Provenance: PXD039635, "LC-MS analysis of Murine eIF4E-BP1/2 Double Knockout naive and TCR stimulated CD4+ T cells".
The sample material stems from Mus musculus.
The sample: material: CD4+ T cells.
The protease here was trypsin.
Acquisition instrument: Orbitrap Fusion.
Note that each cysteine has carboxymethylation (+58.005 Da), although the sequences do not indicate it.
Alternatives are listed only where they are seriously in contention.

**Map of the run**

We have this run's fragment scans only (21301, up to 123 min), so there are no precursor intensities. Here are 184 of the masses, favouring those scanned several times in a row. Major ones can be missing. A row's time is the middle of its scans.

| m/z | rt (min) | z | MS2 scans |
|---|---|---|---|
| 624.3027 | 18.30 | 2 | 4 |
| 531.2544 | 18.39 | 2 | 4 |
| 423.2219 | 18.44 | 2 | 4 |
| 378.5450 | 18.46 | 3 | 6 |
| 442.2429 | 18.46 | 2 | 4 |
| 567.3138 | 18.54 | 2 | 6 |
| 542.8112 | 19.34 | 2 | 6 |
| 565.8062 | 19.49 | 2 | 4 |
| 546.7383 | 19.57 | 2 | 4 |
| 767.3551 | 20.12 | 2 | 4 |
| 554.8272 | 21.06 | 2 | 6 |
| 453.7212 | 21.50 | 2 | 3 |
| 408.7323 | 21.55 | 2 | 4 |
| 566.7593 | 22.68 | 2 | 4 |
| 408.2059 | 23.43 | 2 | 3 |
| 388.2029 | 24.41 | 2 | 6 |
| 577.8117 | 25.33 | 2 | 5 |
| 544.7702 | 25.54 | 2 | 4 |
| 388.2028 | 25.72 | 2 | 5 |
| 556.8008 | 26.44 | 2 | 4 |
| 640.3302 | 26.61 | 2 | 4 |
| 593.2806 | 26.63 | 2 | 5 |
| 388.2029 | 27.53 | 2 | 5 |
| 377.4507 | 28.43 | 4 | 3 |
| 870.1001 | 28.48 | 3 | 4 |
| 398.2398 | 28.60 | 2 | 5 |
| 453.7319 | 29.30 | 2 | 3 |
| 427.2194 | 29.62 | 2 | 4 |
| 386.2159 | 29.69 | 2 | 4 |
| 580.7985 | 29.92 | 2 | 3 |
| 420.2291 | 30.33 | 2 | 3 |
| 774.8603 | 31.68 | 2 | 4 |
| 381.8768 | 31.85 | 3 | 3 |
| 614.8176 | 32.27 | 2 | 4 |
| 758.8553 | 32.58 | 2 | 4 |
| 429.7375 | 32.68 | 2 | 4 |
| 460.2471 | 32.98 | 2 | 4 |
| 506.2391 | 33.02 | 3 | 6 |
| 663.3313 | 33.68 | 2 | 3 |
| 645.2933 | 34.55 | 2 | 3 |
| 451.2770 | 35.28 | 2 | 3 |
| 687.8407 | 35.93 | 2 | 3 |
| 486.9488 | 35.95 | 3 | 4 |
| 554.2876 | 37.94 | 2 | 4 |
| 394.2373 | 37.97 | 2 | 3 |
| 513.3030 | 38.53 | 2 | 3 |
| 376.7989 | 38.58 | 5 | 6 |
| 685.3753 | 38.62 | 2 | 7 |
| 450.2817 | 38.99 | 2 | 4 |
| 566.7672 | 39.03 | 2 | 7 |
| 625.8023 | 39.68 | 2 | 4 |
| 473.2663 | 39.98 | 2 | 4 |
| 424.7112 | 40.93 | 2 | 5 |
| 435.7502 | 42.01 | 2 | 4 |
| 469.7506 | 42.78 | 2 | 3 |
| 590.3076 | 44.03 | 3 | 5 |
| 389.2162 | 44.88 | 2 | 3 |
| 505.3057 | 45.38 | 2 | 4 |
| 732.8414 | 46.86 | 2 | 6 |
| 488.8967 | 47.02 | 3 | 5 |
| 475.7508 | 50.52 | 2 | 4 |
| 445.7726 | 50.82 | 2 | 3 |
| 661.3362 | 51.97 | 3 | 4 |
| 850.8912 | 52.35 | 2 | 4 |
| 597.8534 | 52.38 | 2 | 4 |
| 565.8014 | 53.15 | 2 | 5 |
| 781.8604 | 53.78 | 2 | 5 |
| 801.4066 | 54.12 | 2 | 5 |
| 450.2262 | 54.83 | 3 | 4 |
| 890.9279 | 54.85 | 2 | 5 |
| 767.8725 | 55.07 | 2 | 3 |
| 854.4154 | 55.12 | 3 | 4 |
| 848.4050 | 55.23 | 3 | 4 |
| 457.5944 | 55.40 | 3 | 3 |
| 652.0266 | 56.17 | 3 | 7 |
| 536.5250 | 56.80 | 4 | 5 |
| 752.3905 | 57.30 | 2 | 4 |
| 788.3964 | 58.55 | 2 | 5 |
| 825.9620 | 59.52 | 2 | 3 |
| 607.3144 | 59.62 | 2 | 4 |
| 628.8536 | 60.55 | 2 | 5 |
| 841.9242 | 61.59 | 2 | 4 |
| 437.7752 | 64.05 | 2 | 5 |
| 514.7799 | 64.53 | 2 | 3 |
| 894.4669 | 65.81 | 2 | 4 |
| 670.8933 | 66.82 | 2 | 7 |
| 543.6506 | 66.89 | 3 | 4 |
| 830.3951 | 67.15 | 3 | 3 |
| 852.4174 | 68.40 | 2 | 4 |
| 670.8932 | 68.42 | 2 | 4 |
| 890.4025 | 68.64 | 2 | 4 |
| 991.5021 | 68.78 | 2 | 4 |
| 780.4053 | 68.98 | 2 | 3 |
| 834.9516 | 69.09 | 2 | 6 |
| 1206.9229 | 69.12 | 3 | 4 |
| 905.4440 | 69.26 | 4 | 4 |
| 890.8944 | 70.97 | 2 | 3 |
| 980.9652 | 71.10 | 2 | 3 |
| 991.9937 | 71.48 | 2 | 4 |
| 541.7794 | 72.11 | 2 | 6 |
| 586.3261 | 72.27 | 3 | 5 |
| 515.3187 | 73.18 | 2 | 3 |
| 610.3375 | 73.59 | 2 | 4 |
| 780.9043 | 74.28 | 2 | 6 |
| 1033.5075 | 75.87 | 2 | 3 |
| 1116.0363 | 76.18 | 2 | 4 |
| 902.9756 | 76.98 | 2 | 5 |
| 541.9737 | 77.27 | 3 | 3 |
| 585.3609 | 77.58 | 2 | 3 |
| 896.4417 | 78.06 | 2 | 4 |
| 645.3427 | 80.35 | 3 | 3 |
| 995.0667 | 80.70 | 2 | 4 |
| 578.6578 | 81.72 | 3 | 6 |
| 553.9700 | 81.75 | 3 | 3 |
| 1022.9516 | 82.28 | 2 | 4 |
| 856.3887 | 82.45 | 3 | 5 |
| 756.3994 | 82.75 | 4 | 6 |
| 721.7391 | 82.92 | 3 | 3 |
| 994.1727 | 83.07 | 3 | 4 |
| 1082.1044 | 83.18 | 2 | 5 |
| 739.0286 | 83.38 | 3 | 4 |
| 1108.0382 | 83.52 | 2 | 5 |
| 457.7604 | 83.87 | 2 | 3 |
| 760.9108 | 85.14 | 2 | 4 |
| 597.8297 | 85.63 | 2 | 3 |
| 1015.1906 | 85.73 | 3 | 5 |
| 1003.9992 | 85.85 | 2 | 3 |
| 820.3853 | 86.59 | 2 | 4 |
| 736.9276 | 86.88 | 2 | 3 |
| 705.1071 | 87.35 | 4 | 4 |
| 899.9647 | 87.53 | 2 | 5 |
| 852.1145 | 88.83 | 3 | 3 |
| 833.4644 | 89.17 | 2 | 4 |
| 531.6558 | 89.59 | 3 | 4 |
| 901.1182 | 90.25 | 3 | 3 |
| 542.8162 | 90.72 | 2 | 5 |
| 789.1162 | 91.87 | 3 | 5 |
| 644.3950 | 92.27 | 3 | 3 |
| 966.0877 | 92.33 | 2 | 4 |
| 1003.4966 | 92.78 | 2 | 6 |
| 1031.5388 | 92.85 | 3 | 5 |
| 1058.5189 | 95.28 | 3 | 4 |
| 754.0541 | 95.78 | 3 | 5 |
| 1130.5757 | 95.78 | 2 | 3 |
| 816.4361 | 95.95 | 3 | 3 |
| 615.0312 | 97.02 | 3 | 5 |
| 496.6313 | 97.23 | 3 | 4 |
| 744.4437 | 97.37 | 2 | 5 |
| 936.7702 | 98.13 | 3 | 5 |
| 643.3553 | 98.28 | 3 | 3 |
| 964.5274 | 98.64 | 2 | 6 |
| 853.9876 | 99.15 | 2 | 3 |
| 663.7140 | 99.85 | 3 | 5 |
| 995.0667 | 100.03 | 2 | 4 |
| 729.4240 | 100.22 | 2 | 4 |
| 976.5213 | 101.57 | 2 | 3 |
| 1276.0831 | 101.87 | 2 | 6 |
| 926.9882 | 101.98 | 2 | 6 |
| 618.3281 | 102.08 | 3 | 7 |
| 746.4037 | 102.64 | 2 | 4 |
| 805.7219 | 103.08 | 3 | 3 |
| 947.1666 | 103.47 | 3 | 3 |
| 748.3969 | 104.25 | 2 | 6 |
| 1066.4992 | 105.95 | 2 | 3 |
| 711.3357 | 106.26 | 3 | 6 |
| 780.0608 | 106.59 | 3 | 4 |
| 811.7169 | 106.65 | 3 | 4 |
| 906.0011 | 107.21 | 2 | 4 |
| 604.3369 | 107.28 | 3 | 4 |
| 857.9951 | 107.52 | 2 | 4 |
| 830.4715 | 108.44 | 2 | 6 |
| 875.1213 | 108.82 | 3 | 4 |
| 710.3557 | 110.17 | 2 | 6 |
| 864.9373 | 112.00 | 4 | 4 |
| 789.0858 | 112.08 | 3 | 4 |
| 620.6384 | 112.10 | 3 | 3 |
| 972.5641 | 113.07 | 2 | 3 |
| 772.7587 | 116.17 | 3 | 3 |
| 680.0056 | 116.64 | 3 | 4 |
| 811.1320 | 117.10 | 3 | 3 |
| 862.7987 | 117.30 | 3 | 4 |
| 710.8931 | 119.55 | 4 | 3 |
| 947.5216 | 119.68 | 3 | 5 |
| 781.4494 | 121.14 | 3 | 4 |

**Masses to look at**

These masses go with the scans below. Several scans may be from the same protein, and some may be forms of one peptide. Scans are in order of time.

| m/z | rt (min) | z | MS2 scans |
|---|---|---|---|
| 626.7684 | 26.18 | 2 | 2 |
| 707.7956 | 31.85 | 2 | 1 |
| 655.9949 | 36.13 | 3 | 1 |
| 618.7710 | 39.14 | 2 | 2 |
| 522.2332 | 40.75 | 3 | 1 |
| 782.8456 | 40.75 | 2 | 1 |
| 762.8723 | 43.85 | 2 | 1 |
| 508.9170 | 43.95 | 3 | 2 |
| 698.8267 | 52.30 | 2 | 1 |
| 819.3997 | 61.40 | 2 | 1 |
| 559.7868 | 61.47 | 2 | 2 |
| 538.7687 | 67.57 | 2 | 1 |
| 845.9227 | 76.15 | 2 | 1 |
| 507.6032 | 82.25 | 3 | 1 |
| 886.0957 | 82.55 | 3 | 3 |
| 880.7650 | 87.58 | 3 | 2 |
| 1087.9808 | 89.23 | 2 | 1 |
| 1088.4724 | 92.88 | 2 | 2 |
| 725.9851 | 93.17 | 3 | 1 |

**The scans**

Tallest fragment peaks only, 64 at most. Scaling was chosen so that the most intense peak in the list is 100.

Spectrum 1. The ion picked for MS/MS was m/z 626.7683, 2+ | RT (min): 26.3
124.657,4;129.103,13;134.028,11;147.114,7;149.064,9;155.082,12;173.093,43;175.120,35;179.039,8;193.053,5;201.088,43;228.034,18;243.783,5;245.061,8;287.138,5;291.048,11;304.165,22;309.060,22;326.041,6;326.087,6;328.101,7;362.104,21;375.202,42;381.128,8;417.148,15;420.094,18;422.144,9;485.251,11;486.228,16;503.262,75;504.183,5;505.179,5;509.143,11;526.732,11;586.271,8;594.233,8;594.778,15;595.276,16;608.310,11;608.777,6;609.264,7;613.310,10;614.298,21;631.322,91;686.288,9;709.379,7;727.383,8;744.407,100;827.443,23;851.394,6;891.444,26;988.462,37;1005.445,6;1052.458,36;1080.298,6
Possible peptides:
#1 AECM(ox)LQQAER, probability 99%
Assignments:
175.120  y1
304.165  y2
375.202  y3
503.262  y4
631.322  y5
744.407  y6
891.444  y7
1052.458  y8
526.732  y8²⁺
201.088  b2
362.104  b3
509.143  b4
287.138  y2-NH3
485.251  y4-H2O
613.310  y5-H2O
614.298  y5-NH3
727.383  y6-NH3
827.443  y7-CH4SO
988.462  y8-CH4SO
686.288  b6-CH4SO
173.093  a2
594.778  precursor-CH4SO²⁺
309.060  internal CM(ox)
422.144  internal CM(ox)L
595.276  precursor-CH4SO²⁺ iso1

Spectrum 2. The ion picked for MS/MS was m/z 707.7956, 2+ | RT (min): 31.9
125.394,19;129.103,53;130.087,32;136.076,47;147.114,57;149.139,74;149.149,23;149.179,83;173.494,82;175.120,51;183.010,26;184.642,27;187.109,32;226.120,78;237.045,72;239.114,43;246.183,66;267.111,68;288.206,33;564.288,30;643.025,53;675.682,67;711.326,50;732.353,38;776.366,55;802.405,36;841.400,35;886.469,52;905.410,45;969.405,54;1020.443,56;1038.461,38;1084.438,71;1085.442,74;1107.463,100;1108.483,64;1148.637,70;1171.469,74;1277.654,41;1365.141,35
Possible peptides:
#1 GSVSDEEM(ox)M(ox)ELR, probability 99%
Assignments:
175.120  y1
288.206  y2
564.288  y4
711.326  y5
969.405  y7
1084.438  y8
1171.469  y9
776.366  y6-CH4SO
905.410  y7-CH4SO
1020.443  y8-CH4SO
226.120  b3-H2O
1085.442  y8 iso1

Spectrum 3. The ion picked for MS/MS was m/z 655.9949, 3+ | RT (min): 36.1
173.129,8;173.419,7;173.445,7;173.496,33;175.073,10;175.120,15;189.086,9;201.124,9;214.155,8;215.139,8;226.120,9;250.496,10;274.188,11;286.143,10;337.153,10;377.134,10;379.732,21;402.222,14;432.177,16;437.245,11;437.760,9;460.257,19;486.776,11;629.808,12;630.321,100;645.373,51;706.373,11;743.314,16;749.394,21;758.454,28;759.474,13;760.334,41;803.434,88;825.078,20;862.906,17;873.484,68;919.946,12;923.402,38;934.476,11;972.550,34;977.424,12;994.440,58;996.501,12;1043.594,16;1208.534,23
Possible peptides:
#1 KLENCNYAVDLGKNQAK, probability 99%
Assignments:
460.257  y4
645.373  y6
758.454  y7
379.732  y7²⁺
873.484  y8
437.245  y8²⁺
972.550  y9
486.776  y9²⁺
1043.594  y10
862.906  y15²⁺
760.334  b6
923.402  b7
994.440  b8
1208.534  b10
201.124  y2-NH3
743.314  b6-NH3
977.424  b8-NH3
286.143  internal AVD

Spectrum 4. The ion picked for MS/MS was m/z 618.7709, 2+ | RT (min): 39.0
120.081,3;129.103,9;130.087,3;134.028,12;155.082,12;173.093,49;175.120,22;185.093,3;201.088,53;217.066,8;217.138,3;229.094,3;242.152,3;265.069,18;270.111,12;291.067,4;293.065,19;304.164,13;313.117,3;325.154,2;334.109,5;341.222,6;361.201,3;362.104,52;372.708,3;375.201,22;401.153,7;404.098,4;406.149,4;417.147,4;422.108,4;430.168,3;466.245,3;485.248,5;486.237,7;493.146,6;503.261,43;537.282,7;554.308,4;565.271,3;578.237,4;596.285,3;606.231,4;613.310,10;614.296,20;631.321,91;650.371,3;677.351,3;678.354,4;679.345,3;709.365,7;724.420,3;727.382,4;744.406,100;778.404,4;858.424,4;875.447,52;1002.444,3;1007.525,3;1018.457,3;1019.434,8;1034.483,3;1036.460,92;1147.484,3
Compared with scan 1, this peptide measures about 15.99 Da lighter. Recurring here: scan 1's b2, b3, y1, y2, y3, y4, y5 and y6. Moved by the same mass: scan 1's b4 to 493.146, y7 to 875.447, y8 to 1036.460.
Possible peptides:
#1 AECMLQQAER, probability 99%
Assignments:
175.120  y1
304.164  y2
375.201  y3
503.261  y4
631.321  y5
744.406  y6
372.708  y6²⁺
875.447  y7
1036.460  y8
201.088  b2
362.104  b3
493.146  b4
606.231  b5
485.248  y4-H2O
486.237  y4-NH3
613.310  y5-H2O
614.296  y5-NH3
727.382  y6-NH3
858.424  y7-NH3
1018.457  y8-H2O
1019.434  y8-NH3
173.093  a2
334.109  a3
578.237  a5
242.152  internal LQ
265.069  internal CM-CO
291.067  internal EC
293.065  internal CM
404.098  internal ECM-H2O
406.149  internal CML
422.108  internal ECM

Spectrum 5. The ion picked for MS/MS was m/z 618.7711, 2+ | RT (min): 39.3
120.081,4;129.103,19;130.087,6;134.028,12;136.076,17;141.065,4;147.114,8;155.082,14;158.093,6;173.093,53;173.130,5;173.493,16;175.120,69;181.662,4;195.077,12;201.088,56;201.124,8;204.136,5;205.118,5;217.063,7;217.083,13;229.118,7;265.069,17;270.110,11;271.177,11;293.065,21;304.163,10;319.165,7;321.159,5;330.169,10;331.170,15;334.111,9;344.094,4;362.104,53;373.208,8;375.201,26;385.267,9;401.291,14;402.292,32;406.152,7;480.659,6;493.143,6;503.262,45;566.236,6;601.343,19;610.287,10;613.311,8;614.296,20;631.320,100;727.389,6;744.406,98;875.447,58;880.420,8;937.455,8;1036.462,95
The same precursor as scan 4 and at about the same time. Shared peaks include that scan's y1, y2, y3, y4, y5, y6, y7 and y8.
Possible peptides:
#1 AECMLQQAER, probability 99%
Assignments:
175.120  y1
304.163  y2
375.201  y3
503.262  y4
631.320  y5
744.406  y6
875.447  y7
1036.462  y8
201.088  b2
362.104  b3
493.143  b4
158.093  y1-NH3
613.311  y5-H2O
614.296  y5-NH3
344.094  b3-H2O
173.093  a2
334.111  a3
265.069  internal CM-CO
293.065  internal CM
406.152  internal CML

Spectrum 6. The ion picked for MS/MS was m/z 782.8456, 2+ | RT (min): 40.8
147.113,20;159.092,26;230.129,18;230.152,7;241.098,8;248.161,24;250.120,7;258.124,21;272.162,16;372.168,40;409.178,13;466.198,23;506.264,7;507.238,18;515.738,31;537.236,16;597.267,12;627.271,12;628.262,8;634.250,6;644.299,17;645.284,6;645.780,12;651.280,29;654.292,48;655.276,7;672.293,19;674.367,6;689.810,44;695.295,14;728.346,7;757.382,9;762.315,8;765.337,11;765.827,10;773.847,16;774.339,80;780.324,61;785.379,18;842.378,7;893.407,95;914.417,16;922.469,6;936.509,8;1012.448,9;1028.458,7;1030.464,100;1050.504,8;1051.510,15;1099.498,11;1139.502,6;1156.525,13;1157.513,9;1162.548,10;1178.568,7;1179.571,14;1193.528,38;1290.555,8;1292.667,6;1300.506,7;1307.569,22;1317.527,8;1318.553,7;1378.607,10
Possible peptides:
#1 WANYHLENAGCTK, probability 99%
Assignments:
147.113  y1
248.161  y2
409.178  y3
466.198  y4
537.236  y5
651.280  y6
780.324  y7
893.407  y8
1030.464  y9
515.738  y9²⁺
1193.528  y10
597.267  y10²⁺
1307.569  y11
654.292  y11²⁺
1378.607  y12
689.810  y12²⁺
258.124  b2
372.168  b3
672.293  b5
785.379  b6
914.417  b7
1028.458  b8
1099.498  b9
1156.525  b10
1317.527  b11
230.152  y2-H2O
634.250  y6-NH3
762.315  y7-H2O
1012.448  y9-H2O
1290.555  y11-NH3
645.284  y11-H2O²⁺
645.780  y11-NH3²⁺
1139.502  b10-NH3
1300.506  b11-NH3
230.129  a2
644.299  a5
757.382  a6
773.847  precursor-H2O²⁺
774.339  precursor-NH3²⁺
159.092  Imm-W

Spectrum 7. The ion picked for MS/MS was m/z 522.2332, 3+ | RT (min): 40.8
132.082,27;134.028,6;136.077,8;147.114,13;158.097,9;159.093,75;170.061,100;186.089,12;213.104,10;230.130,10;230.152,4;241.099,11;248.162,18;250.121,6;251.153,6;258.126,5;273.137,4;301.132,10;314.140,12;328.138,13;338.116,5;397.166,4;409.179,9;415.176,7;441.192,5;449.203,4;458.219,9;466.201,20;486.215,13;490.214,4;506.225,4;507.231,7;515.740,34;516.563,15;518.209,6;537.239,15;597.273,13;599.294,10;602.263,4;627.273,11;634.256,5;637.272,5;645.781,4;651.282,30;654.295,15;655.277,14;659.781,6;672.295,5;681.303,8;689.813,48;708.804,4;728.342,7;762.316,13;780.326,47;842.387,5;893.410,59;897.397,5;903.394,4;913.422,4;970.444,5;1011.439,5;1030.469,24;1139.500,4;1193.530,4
Same neutral mass as scan 6, in a different charge state and at about the same time. Recurring here: scan 6's y7, y8, y9, y9²⁺, y10, y10²⁺, y11²⁺ and y12²⁺.
Possible peptides:
#1 WANYHLENAGCTK, probability 99%
Assignments:
147.114  y1
248.162  y2
409.179  y3
466.201  y4
537.239  y5
651.282  y6
780.326  y7
893.410  y8
1030.469  y9
515.740  y9²⁺
1193.530  y10
597.273  y10²⁺
654.295  y11²⁺
689.813  y12²⁺
258.126  b2
672.295  b5
230.152  y2-H2O
634.256  y6-NH3
762.316  y7-H2O
507.231  y9-NH3²⁺
645.781  y11-NH3²⁺
681.303  y12-NH3²⁺
518.209  b4-NH3
328.138  b5-NH3²⁺
897.397  b7-NH3
449.203  b7-NH3²⁺
1011.439  b8-NH3
506.225  b8-NH3²⁺
1139.500  b10-NH3
230.130  a2
516.563  precursor-NH3³⁺
186.089  internal AN
251.153  internal HL
273.137  internal YH-CO
301.132  internal YH
415.176  internal NYH
486.215  internal ANYH
136.077  Imm-Y
159.093  Imm-W

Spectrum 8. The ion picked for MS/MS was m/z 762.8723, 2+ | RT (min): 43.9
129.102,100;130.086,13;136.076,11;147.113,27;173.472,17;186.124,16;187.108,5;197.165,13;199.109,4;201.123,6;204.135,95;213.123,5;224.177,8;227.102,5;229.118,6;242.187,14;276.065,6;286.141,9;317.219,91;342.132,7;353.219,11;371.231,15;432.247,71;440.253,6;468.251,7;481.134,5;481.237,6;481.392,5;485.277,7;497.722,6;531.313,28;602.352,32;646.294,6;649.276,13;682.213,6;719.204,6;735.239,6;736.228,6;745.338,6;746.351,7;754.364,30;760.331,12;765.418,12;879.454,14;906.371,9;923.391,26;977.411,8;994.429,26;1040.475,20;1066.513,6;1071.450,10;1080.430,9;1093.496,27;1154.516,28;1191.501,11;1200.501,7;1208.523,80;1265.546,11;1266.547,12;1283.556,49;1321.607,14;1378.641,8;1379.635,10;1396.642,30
Against scan 3, the neutral mass is about 441.23 Da lighter. The peaks in common include that scan's b6, b7, b8 and b10. Moved by the same mass: that scan's y6 to 204.135 (y2 here), y7 to 317.219 (y3 here), y8 to 432.247 (y4 here), y9 to 531.313 (y5 here), y10 to 602.352 (y6 here).
Possible peptides:
#1 KLENCNYAVDLGK, probability 99%
Assignments:
147.113  y1
204.135  y2
317.219  y3
432.247  y4
531.313  y5
602.352  y6
765.418  y7
879.454  y8
1040.475  y9
1154.516  y10
1283.556  y11
1396.642  y12
242.187  b2
371.231  b3
485.277  b4
646.294  b5
760.331  b6
923.391  b7
994.429  b8
497.722  b8²⁺
1093.496  b9
1208.523  b10
1321.607  b11
1378.641  b12
129.102  y1-H2O
130.086  y1-NH3
186.124  y2-H2O
187.108  y2-NH3
1265.546  y11-H2O
1266.547  y11-NH3
1379.635  y12-NH3
224.177  b2-H2O
353.219  b3-H2O
468.251  b4-NH3
906.371  b7-NH3
977.411  b8-NH3
1191.501  b10-NH3
754.364  precursor-NH3²⁺
201.123  internal DL-CO
229.118  internal DL
276.065  internal NC
286.141  internal AVD
136.076  Imm-Y

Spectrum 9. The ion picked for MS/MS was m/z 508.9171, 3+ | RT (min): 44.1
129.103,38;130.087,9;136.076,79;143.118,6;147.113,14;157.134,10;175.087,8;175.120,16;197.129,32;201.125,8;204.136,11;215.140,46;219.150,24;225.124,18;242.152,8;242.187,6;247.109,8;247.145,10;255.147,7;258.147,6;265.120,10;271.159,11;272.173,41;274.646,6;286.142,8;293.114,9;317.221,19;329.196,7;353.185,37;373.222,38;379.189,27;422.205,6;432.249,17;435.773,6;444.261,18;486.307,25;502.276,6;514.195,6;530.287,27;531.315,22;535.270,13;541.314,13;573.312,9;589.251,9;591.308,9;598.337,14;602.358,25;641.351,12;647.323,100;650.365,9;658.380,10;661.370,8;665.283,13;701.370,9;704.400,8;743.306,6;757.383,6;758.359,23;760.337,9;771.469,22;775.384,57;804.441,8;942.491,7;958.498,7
The same neutral mass as scan 8, in a different charge state and at about the same time. Recurring here: that scan's b2, b6, y1, y2, y3, y4, y5 and y6.
Possible peptides:
#1 KLENCNYAVDLGK, probability 99%
Assignments:
147.113  y1
204.136  y2
317.221  y3
432.249  y4
531.315  y5
602.358  y6
242.187  b2
760.337  b6
129.103  y1-H2O
130.087  y1-NH3
743.306  b6-NH3
136.076  Imm-Y

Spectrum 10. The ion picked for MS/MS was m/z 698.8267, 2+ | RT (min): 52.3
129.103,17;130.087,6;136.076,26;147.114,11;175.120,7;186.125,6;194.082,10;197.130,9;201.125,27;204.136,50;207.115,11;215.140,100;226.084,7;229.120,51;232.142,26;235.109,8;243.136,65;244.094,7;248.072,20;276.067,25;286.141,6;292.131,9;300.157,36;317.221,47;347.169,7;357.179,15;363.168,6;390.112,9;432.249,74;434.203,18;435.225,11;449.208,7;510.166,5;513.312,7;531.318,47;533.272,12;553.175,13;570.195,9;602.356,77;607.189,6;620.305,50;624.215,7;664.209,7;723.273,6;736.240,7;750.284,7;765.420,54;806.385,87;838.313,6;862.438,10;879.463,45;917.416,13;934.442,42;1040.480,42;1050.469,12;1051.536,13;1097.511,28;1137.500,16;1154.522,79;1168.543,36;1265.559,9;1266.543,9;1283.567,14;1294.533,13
Against scan 9, this peptide measures about 128.09 Da lighter. Recurring here: scan 9's y1, y2, y3, y4, y5 and y6.
Possible peptides:
#1 LENCNYAVDLGK, probability 99%
Assignments:
147.114  y1
204.136  y2
317.221  y3
432.249  y4
531.318  y5
602.356  y6
765.420  y7
879.463  y8
1040.480  y9
1154.522  y10
1283.567  y11
243.136  b2
357.179  b3
129.103  y1-H2O
130.087  y1-NH3
186.125  y2-H2O
513.312  y5-H2O
862.438  y8-NH3
1137.500  y10-NH3
1265.559  y11-H2O
1266.543  y11-NH3
215.140  a2
201.125  internal DL-CO
207.115  internal YA-CO
226.084  internal EN-H2O
229.120  internal DL
235.109  internal YA
244.094  internal EN
248.072  internal NC-CO
276.067  internal NC
286.141  internal AVD
390.112  internal NCN
449.208  internal YAVD
510.166  internal CNYA
553.175  internal NCNY
136.076  Imm-Y

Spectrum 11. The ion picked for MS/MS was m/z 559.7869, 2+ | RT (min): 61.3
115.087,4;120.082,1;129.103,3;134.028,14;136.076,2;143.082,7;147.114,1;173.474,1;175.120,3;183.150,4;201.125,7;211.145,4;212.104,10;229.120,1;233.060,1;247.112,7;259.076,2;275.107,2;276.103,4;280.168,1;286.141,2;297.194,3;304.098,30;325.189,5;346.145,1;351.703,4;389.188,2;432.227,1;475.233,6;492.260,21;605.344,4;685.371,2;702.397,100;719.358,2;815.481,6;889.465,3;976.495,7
Possible peptides:
#1 AACLPLPGYR, probability 99%
Assignments:
175.120  y1
492.260  y4
605.344  y5
702.397  y6
351.703  y6²⁺
815.481  y7
976.495  y8
143.082  b2
304.098  b3
475.233  y4-NH3
685.371  y6-NH3
115.087  a2
276.103  a3
183.150  internal LP-CO
211.145  internal LP
233.060  internal AC
247.112  internal CL-CO
275.107  internal CL
346.145  internal ACL
136.076  Imm-Y

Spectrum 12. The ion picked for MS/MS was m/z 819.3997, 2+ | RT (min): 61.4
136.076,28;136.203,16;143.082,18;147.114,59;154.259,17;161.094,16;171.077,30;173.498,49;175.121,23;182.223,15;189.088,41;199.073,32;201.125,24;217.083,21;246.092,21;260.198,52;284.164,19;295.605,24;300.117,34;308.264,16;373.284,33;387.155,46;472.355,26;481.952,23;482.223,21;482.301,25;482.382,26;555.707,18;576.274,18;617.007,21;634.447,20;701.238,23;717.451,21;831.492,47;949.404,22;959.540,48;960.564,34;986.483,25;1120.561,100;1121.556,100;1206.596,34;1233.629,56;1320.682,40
Possible peptides:
#1 TSESLCQNNMVILK, probability 99%
Assignments:
147.114  y1
260.198  y2
373.284  y3
472.355  y4
717.451  y6
831.492  y7
959.540  y8
1120.561  y9
1233.629  y10
1320.682  y11
189.088  b2
171.077  b2-H2O
300.117  b3-H2O
387.155  b4-H2O
161.094  a2
199.073  internal SE-H2O
201.125  internal SL
217.083  internal SE
246.092  internal NM
1121.556  y9 iso1

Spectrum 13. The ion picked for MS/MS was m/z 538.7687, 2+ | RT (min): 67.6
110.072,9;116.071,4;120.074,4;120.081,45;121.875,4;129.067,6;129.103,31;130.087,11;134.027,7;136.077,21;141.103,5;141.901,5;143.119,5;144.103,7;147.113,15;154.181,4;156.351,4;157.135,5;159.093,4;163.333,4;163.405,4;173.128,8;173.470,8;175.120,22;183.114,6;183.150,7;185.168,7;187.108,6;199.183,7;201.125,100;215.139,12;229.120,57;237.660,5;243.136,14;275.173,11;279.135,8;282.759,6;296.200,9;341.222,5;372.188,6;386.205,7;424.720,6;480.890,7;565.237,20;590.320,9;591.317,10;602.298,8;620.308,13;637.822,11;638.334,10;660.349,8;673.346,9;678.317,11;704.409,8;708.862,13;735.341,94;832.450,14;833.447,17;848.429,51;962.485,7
Possible peptides:
#1 DLLGLCEQK, probability 99%
Assignments:
147.113  y1
275.173  y2
565.237  y4
678.317  y5
735.341  y6
848.429  y7
424.720  y7²⁺
229.120  b2
129.103  y1-H2O
130.087  y1-NH3
386.205  y3-H2O
201.125  a2

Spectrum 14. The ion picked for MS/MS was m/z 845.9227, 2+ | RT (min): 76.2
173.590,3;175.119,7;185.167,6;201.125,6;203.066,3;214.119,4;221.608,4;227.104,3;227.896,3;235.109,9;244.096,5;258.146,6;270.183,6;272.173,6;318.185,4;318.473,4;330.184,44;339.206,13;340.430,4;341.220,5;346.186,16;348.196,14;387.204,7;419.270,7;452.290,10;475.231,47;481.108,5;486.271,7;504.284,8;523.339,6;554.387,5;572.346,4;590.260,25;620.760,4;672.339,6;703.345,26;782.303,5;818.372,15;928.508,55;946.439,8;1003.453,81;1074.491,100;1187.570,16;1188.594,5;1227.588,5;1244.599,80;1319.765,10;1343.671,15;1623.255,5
Possible peptides:
#1 FSLVGIAGQDLN(deam)EGNR, probability 99%
Assignments:
175.119  y1
346.186  y3
475.231  y4
590.260  y5
703.345  y6
818.372  y7
946.439  y8
1003.453  y9
1074.491  y10
1187.570  y11
1244.599  y12
1343.671  y13
672.339  y13²⁺
235.109  b2
348.196  b3
504.284  b5
330.184  b3-H2O
486.271  b5-H2O
201.125  internal SL
244.096  internal QD
270.183  internal LVG
341.220  internal VGIA

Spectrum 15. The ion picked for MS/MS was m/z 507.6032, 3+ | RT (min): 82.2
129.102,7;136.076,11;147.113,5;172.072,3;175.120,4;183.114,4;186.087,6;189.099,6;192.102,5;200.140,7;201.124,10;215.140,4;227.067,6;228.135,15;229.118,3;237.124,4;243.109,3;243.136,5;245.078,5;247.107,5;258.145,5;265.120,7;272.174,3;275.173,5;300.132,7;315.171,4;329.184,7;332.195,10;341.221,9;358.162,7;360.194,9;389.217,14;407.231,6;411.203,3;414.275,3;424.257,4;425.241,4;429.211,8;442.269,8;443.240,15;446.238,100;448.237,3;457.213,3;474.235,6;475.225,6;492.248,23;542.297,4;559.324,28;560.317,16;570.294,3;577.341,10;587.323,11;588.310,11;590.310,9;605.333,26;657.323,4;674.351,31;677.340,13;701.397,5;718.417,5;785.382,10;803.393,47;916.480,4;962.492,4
Possible peptides:
#1 YTLNILEDIGGGQK, probability 99%
Assignments:
147.113  y1
275.173  y2
332.195  y3
389.217  y4
446.238  y5
559.324  y6
674.351  y7
803.393  y8
916.480  y9
265.120  b2
492.248  b4
605.333  b5
718.417  b6
962.492  b8
129.102  y1-H2O
258.145  y2-NH3
315.171  y3-NH3
429.211  y5-NH3
542.297  y6-NH3
657.323  y7-NH3
785.382  y8-H2O
247.107  b2-H2O
360.194  b3-H2O
474.235  b4-H2O
475.225  b4-NH3
587.323  b5-H2O
588.310  b5-NH3
701.397  b6-NH3
237.124  a2
577.341  a5
172.072  internal GGG
186.087  internal GQ
200.140  internal LN-CO
201.124  internal DI-CO
215.140  internal TL
227.067  internal ED-H2O
228.135  internal LN
229.118  internal DI
243.109  internal GGQ
243.136  internal LE
245.078  internal ED
300.132  internal GGGQ
329.184  internal TLN
341.221  internal LNI
358.162  internal LED
442.269  internal TLNI
136.076  Imm-Y

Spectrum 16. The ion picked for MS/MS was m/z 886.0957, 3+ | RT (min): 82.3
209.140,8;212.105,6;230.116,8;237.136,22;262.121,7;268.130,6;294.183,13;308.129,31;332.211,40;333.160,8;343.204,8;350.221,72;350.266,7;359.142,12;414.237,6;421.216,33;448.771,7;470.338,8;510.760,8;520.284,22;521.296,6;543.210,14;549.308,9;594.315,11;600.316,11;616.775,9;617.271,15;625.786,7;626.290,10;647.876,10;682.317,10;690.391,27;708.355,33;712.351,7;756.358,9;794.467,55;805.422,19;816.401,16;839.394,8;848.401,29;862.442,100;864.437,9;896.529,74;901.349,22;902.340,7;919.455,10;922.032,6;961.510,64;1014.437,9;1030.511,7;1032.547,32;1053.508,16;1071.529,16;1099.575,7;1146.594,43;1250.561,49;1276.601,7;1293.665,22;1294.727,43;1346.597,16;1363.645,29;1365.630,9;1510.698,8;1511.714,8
Possible peptides:
#1 HVIPM(ox)NPNTDDLFNAVGDGIVLCK, probability 99%
Assignments:
308.129  y2
421.216  y3
520.284  y4
690.391  y6
805.422  y7
862.442  y8
961.510  y9
1032.547  y10
1146.594  y11
1293.665  y12
237.136  b2
350.221  b3
594.315  b5
708.355  b6
919.455  b8
510.760  b9²⁺
1250.561  b11
625.786  b11²⁺
1363.645  b12
682.317  b12²⁺
1510.698  b13
848.401  b15²⁺
332.211  b3-H2O
1071.529  b10-CH4SO
616.775  b11-H2O²⁺
617.271  b11-NH3²⁺
839.394  b15-H2O²⁺
209.140  a2
212.105  internal NP
262.121  internal FN
333.160  internal FNA
359.142  internal PM(ox)N
543.210  internal PNTDD
626.290  b11²⁺ iso1
Probable co-eluting peptide: TQLWASEPGTPPVPTSLPSQNPILK (3+), giving b2 230.116, b3 343.204, y4 470.338, b5 600.316, b7 816.401, y8 896.529

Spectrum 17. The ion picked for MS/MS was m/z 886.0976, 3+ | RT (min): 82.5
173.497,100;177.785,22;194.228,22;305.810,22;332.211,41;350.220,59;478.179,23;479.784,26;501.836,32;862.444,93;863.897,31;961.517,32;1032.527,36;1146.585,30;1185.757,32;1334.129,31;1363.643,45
The same precursor as scan 16 and at about the same time. Shared peaks include that scan's b3, b12, y8, y9, y10 and y11.
Possible peptides:
#1 HVIPM(ox)NPNTDDLFNAVGDGIVLCK, probability 90%
Assignments:
862.444  y8
961.517  y9
1032.527  y10
1146.585  y11
350.220  b3
1363.643  b12
332.211  b3-H2O

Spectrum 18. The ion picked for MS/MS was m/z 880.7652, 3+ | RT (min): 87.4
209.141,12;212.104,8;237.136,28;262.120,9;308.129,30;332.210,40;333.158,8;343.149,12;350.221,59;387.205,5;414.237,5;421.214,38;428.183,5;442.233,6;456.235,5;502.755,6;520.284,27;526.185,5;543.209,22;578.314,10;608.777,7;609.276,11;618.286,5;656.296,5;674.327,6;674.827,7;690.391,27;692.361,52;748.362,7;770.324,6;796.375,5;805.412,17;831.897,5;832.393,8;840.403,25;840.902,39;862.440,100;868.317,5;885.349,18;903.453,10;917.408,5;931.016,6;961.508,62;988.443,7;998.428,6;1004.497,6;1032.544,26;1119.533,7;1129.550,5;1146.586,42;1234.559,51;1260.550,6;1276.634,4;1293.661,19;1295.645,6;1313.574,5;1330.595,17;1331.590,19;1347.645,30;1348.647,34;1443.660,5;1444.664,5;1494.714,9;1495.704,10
Compared with scan 16, the neutral mass is about 15.99 Da lighter. Recurring here: scan 16's y4, y6, y7, y8, y9, y10, y11 and y12. Shifted by that mass, divided by the ion's charge: that scan's b5 to 578.314, b6 to 692.361, b8 to 903.453, b9²⁺ to 502.755, b11 to 1234.559.
Possible peptides:
#1 HVIPMNPNTDDLFNAVGDGIVLCK, probability 99%
Assignments:
308.129  y2
421.214  y3
520.284  y4
690.391  y6
805.412  y7
862.440  y8
961.508  y9
1032.544  y10
1146.586  y11
1293.661  y12
237.136  b2
350.221  b3
578.314  b5
692.361  b6
903.453  b8
1004.497  b9
502.755  b9²⁺
1119.533  b10
1234.559  b11
1347.645  b12
674.327  b12²⁺
1494.714  b13
840.403  b15²⁺
1276.634  y12-NH3
332.210  b3-H2O
608.777  b11-H2O²⁺
609.276  b11-NH3²⁺
796.375  b14-NH3²⁺
209.141  a2
212.104  internal NP
262.120  internal FN
333.158  internal FNA
428.183  internal PNTD
543.209  internal PNTDD
656.296  internal PNTDDL
674.827  b12²⁺ iso1
840.902  b15²⁺ iso1
1348.647  b12 iso1

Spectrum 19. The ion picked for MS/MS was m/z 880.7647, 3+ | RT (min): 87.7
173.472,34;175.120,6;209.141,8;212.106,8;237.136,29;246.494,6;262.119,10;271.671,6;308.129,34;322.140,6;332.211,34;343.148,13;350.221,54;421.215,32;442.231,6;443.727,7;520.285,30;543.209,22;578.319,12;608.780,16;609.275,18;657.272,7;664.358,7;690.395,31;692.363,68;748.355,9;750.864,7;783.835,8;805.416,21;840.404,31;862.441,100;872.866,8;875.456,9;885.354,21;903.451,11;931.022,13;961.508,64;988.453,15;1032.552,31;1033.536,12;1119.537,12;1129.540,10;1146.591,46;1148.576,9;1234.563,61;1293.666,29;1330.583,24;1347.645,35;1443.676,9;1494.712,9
Same precursor as scan 18 and at about the same time. The peaks in common include scan 18's y4, y6, y7, y8, y9, y10, y11 and y12.
Possible peptides:
#1 HVIPMNPNTDDLFNAVGDGIVLCK, probability 99%
Assignments:
308.129  y2
421.215  y3
520.285  y4
690.395  y6
805.416  y7
862.441  y8
961.508  y9
1032.552  y10
1146.591  y11
1293.666  y12
237.136  b2
350.221  b3
578.319  b5
692.363  b6
903.451  b8
1119.537  b10
1234.563  b11
1347.645  b12
1494.712  b13
840.404  b15²⁺
332.211  b3-H2O
443.727  b8-NH3²⁺
608.780  b11-H2O²⁺
609.275  b11-NH3²⁺
209.141  a2
212.106  internal NP
262.119  internal FN
343.148  internal PMN
543.209  internal PNTDD

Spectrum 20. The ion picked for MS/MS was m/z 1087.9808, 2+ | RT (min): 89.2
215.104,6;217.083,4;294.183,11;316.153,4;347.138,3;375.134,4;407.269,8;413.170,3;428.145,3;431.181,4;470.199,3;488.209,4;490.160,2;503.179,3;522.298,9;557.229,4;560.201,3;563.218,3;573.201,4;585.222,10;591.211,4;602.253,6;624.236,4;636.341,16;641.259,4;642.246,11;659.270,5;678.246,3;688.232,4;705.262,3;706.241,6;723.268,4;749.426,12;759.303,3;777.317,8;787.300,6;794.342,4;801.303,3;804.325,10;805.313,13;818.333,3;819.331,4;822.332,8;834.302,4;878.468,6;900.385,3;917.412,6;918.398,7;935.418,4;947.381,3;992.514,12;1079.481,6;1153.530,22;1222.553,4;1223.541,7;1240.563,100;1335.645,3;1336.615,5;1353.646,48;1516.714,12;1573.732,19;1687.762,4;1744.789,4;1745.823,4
Possible peptides:
#1 VDTDGNGYISCNELNDLFK, probability 99%
Assignments:
294.183  y2
407.269  y3
522.298  y4
636.341  y5
749.426  y6
878.468  y7
992.514  y8
1153.530  y9
1240.563  y10
1353.646  y11
1516.714  y12
1573.732  y13
1744.789  y15
215.104  b2
316.153  b3
431.181  b4
659.270  b7
822.332  b8
935.418  b9
1222.553  y10-H2O
1223.541  y10-NH3
1335.645  y11-H2O
1336.615  y11-NH3
413.170  b4-H2O
585.222  b6-NH3
641.259  b7-H2O
642.246  b7-NH3
804.325  b8-H2O
805.313  b8-NH3
917.412  b9-H2O
918.398  b9-NH3
794.342  a8
1079.481  precursor-NH3²⁺
217.083  internal DT

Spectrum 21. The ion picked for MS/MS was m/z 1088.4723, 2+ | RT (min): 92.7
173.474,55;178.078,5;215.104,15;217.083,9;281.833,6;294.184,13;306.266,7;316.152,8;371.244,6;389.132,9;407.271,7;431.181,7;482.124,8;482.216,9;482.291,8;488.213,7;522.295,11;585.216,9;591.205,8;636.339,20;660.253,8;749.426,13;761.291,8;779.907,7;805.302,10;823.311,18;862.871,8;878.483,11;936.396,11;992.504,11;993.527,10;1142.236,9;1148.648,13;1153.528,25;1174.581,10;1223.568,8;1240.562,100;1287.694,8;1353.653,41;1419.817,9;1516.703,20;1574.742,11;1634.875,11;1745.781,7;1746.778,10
Relative to scan 20, this peptide measures about 0.98 Da heavier. The peaks in common include that scan's y4, y5, y6, y8, y9, y10, y11 and y12. Moved by the same mass: that scan's b7 to 660.253, b8 to 823.311, b9 to 936.396, y15 to 1745.781.
Possible peptides:
#1 VDTDGN(deam)GYISCNELNDLFK, probability 95%
Assignments:
294.184  y2
407.271  y3
522.295  y4
636.339  y5
749.426  y6
992.504  y8
1153.528  y9
1240.562  y10
1353.653  y11
1516.703  y12
1745.781  y15
215.104  b2
316.152  b3
431.181  b4
660.253  b7
823.311  b8
936.396  b9
585.216  b6-H2O
805.302  b8-H2O
217.083  internal DT
389.132  internal DTDG
1746.778  y15 iso1

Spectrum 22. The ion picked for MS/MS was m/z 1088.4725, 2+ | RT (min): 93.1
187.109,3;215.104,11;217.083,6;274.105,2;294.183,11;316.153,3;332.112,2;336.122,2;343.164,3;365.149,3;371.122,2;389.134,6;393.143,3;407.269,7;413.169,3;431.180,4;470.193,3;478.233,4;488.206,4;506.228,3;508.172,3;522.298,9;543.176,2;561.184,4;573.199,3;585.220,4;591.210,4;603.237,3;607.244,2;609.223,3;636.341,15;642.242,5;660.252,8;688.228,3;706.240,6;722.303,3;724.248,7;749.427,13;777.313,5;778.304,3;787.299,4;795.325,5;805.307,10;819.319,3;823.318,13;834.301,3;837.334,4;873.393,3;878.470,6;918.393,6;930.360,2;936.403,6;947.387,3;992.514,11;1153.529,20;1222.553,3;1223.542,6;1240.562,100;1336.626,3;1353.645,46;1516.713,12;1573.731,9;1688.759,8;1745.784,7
Same precursor as scan 21 and at about the same time. Shared peaks include that scan's y5, y6, y8, y9, y10, y11, y12 and y15.
Possible peptides:
#1 VDTDGN(deam)GYISCNELNDLFK, probability 99%
Assignments:
294.183  y2
407.269  y3
522.298  y4
636.341  y5
749.427  y6
878.470  y7
992.514  y8
1153.529  y9
1240.562  y10
1353.645  y11
1516.713  y12
1573.731  y13
1688.759  y14
1745.784  y15
873.393  y15²⁺
215.104  b2
316.153  b3
431.180  b4
488.206  b5
603.237  b6
660.252  b7
823.318  b8
936.403  b9
1222.553  y10-H2O
1223.542  y10-NH3
1336.626  y11-NH3
413.169  b4-H2O
470.193  b5-H2O
585.220  b6-H2O
642.242  b7-H2O
805.307  b8-H2O
918.393  b9-H2O
187.109  a2
795.325  a8
217.083  internal DT
274.105  internal TDG
332.112  internal DTD
336.122  internal N(deam)GY
343.164  internal LND
389.134  internal DTDG
393.143  internal GN(deam)GY

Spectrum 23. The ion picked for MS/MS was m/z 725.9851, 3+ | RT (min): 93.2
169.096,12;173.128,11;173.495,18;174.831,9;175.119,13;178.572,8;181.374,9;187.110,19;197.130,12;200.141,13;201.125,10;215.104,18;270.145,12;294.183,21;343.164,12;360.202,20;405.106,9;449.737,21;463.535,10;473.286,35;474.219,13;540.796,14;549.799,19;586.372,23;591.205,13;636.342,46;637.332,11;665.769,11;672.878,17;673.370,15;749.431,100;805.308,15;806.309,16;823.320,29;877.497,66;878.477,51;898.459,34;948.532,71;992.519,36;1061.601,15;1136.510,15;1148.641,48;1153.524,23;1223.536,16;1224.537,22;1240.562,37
Same neutral mass as scan 22, in a different charge state and at about the same time. Recurring here: that scan's b8, y2, y5, y6, y7, y8, y9 and y10.
Possible peptides:
#1 VDTDGN(deam)GYISCNELNDLFK, probability 90%
Assignments:
294.183  y2
636.342  y5
749.431  y6
878.477  y7
992.519  y8
1153.524  y9
1240.562  y10
215.104  b2
823.320  b8
1136.510  y9-NH3
1223.536  y10-NH3
805.308  b8-H2O
187.110  a2
343.164  internal LND
1224.537  y10-NH3 iso1

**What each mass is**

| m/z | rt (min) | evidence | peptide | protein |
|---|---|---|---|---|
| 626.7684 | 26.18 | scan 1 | AECM(ox)LQQAER | Lcp1 |
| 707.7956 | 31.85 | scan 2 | GSVSDEEM(ox)M(ox)ELR | Lcp1 |
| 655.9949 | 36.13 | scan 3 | KLENCNYAVDLGKNQAK | Lcp1 |
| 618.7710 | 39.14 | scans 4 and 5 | AECMLQQAER | Lcp1 |
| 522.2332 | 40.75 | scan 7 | WANYHLENAGCTK | Lcp1 |
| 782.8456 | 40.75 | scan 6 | WANYHLENAGCTK | Lcp1 |
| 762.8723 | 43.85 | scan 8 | KLENCNYAVDLGK | Lcp1 |
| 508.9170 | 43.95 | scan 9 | KLENCNYAVDLGK | Lcp1 |
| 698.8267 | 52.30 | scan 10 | LENCNYAVDLGK | Lcp1 |
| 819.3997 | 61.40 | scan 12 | TSESLCQNNMVILK | Xpo1 |
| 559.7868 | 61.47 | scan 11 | AACLPLPGYR | Lcp1 |
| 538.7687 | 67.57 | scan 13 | DLLGLCEQK | Xpo1 |
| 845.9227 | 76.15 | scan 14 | FSLVGIAGQDLN(deam)EGNR | Lcp1 |
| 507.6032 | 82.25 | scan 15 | YTLNILEDIGGGQK | Lcp1 |
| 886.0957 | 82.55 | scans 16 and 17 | HVIPM(ox)NPNTDDLFNAVGDGIVLCK | Lcp1 |
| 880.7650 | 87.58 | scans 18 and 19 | HVIPMNPNTDDLFNAVGDGIVLCK | Lcp1 |
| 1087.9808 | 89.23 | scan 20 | VDTDGNGYISCNELNDLFK | Lcp1 |
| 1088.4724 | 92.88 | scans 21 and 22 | VDTDGN(deam)GYISCNELNDLFK | Lcp1 |
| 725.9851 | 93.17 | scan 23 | VDTDGN(deam)GYISCNELNDLFK | Lcp1 |

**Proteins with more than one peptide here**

- Scans 1, 2, 3, 4, 5, 6, 7, 8, 9, 10, 11, 14, 15, 16, 17, 18, 19, 20, 21, 22 and 23: 11 peptides of Plastin-2 (Lcp1, Q61233). These scans cover residues 4-15, 21-49, 142-165, 273-285, 334-343, 456-488 and 502-515 of its 627 residues.
- Scans 12 and 13: 2 peptides of Exportin-1 (Xpo1, Q6P5F9). These scans cover residues 159-172 and 523-531 of its 1071 residues.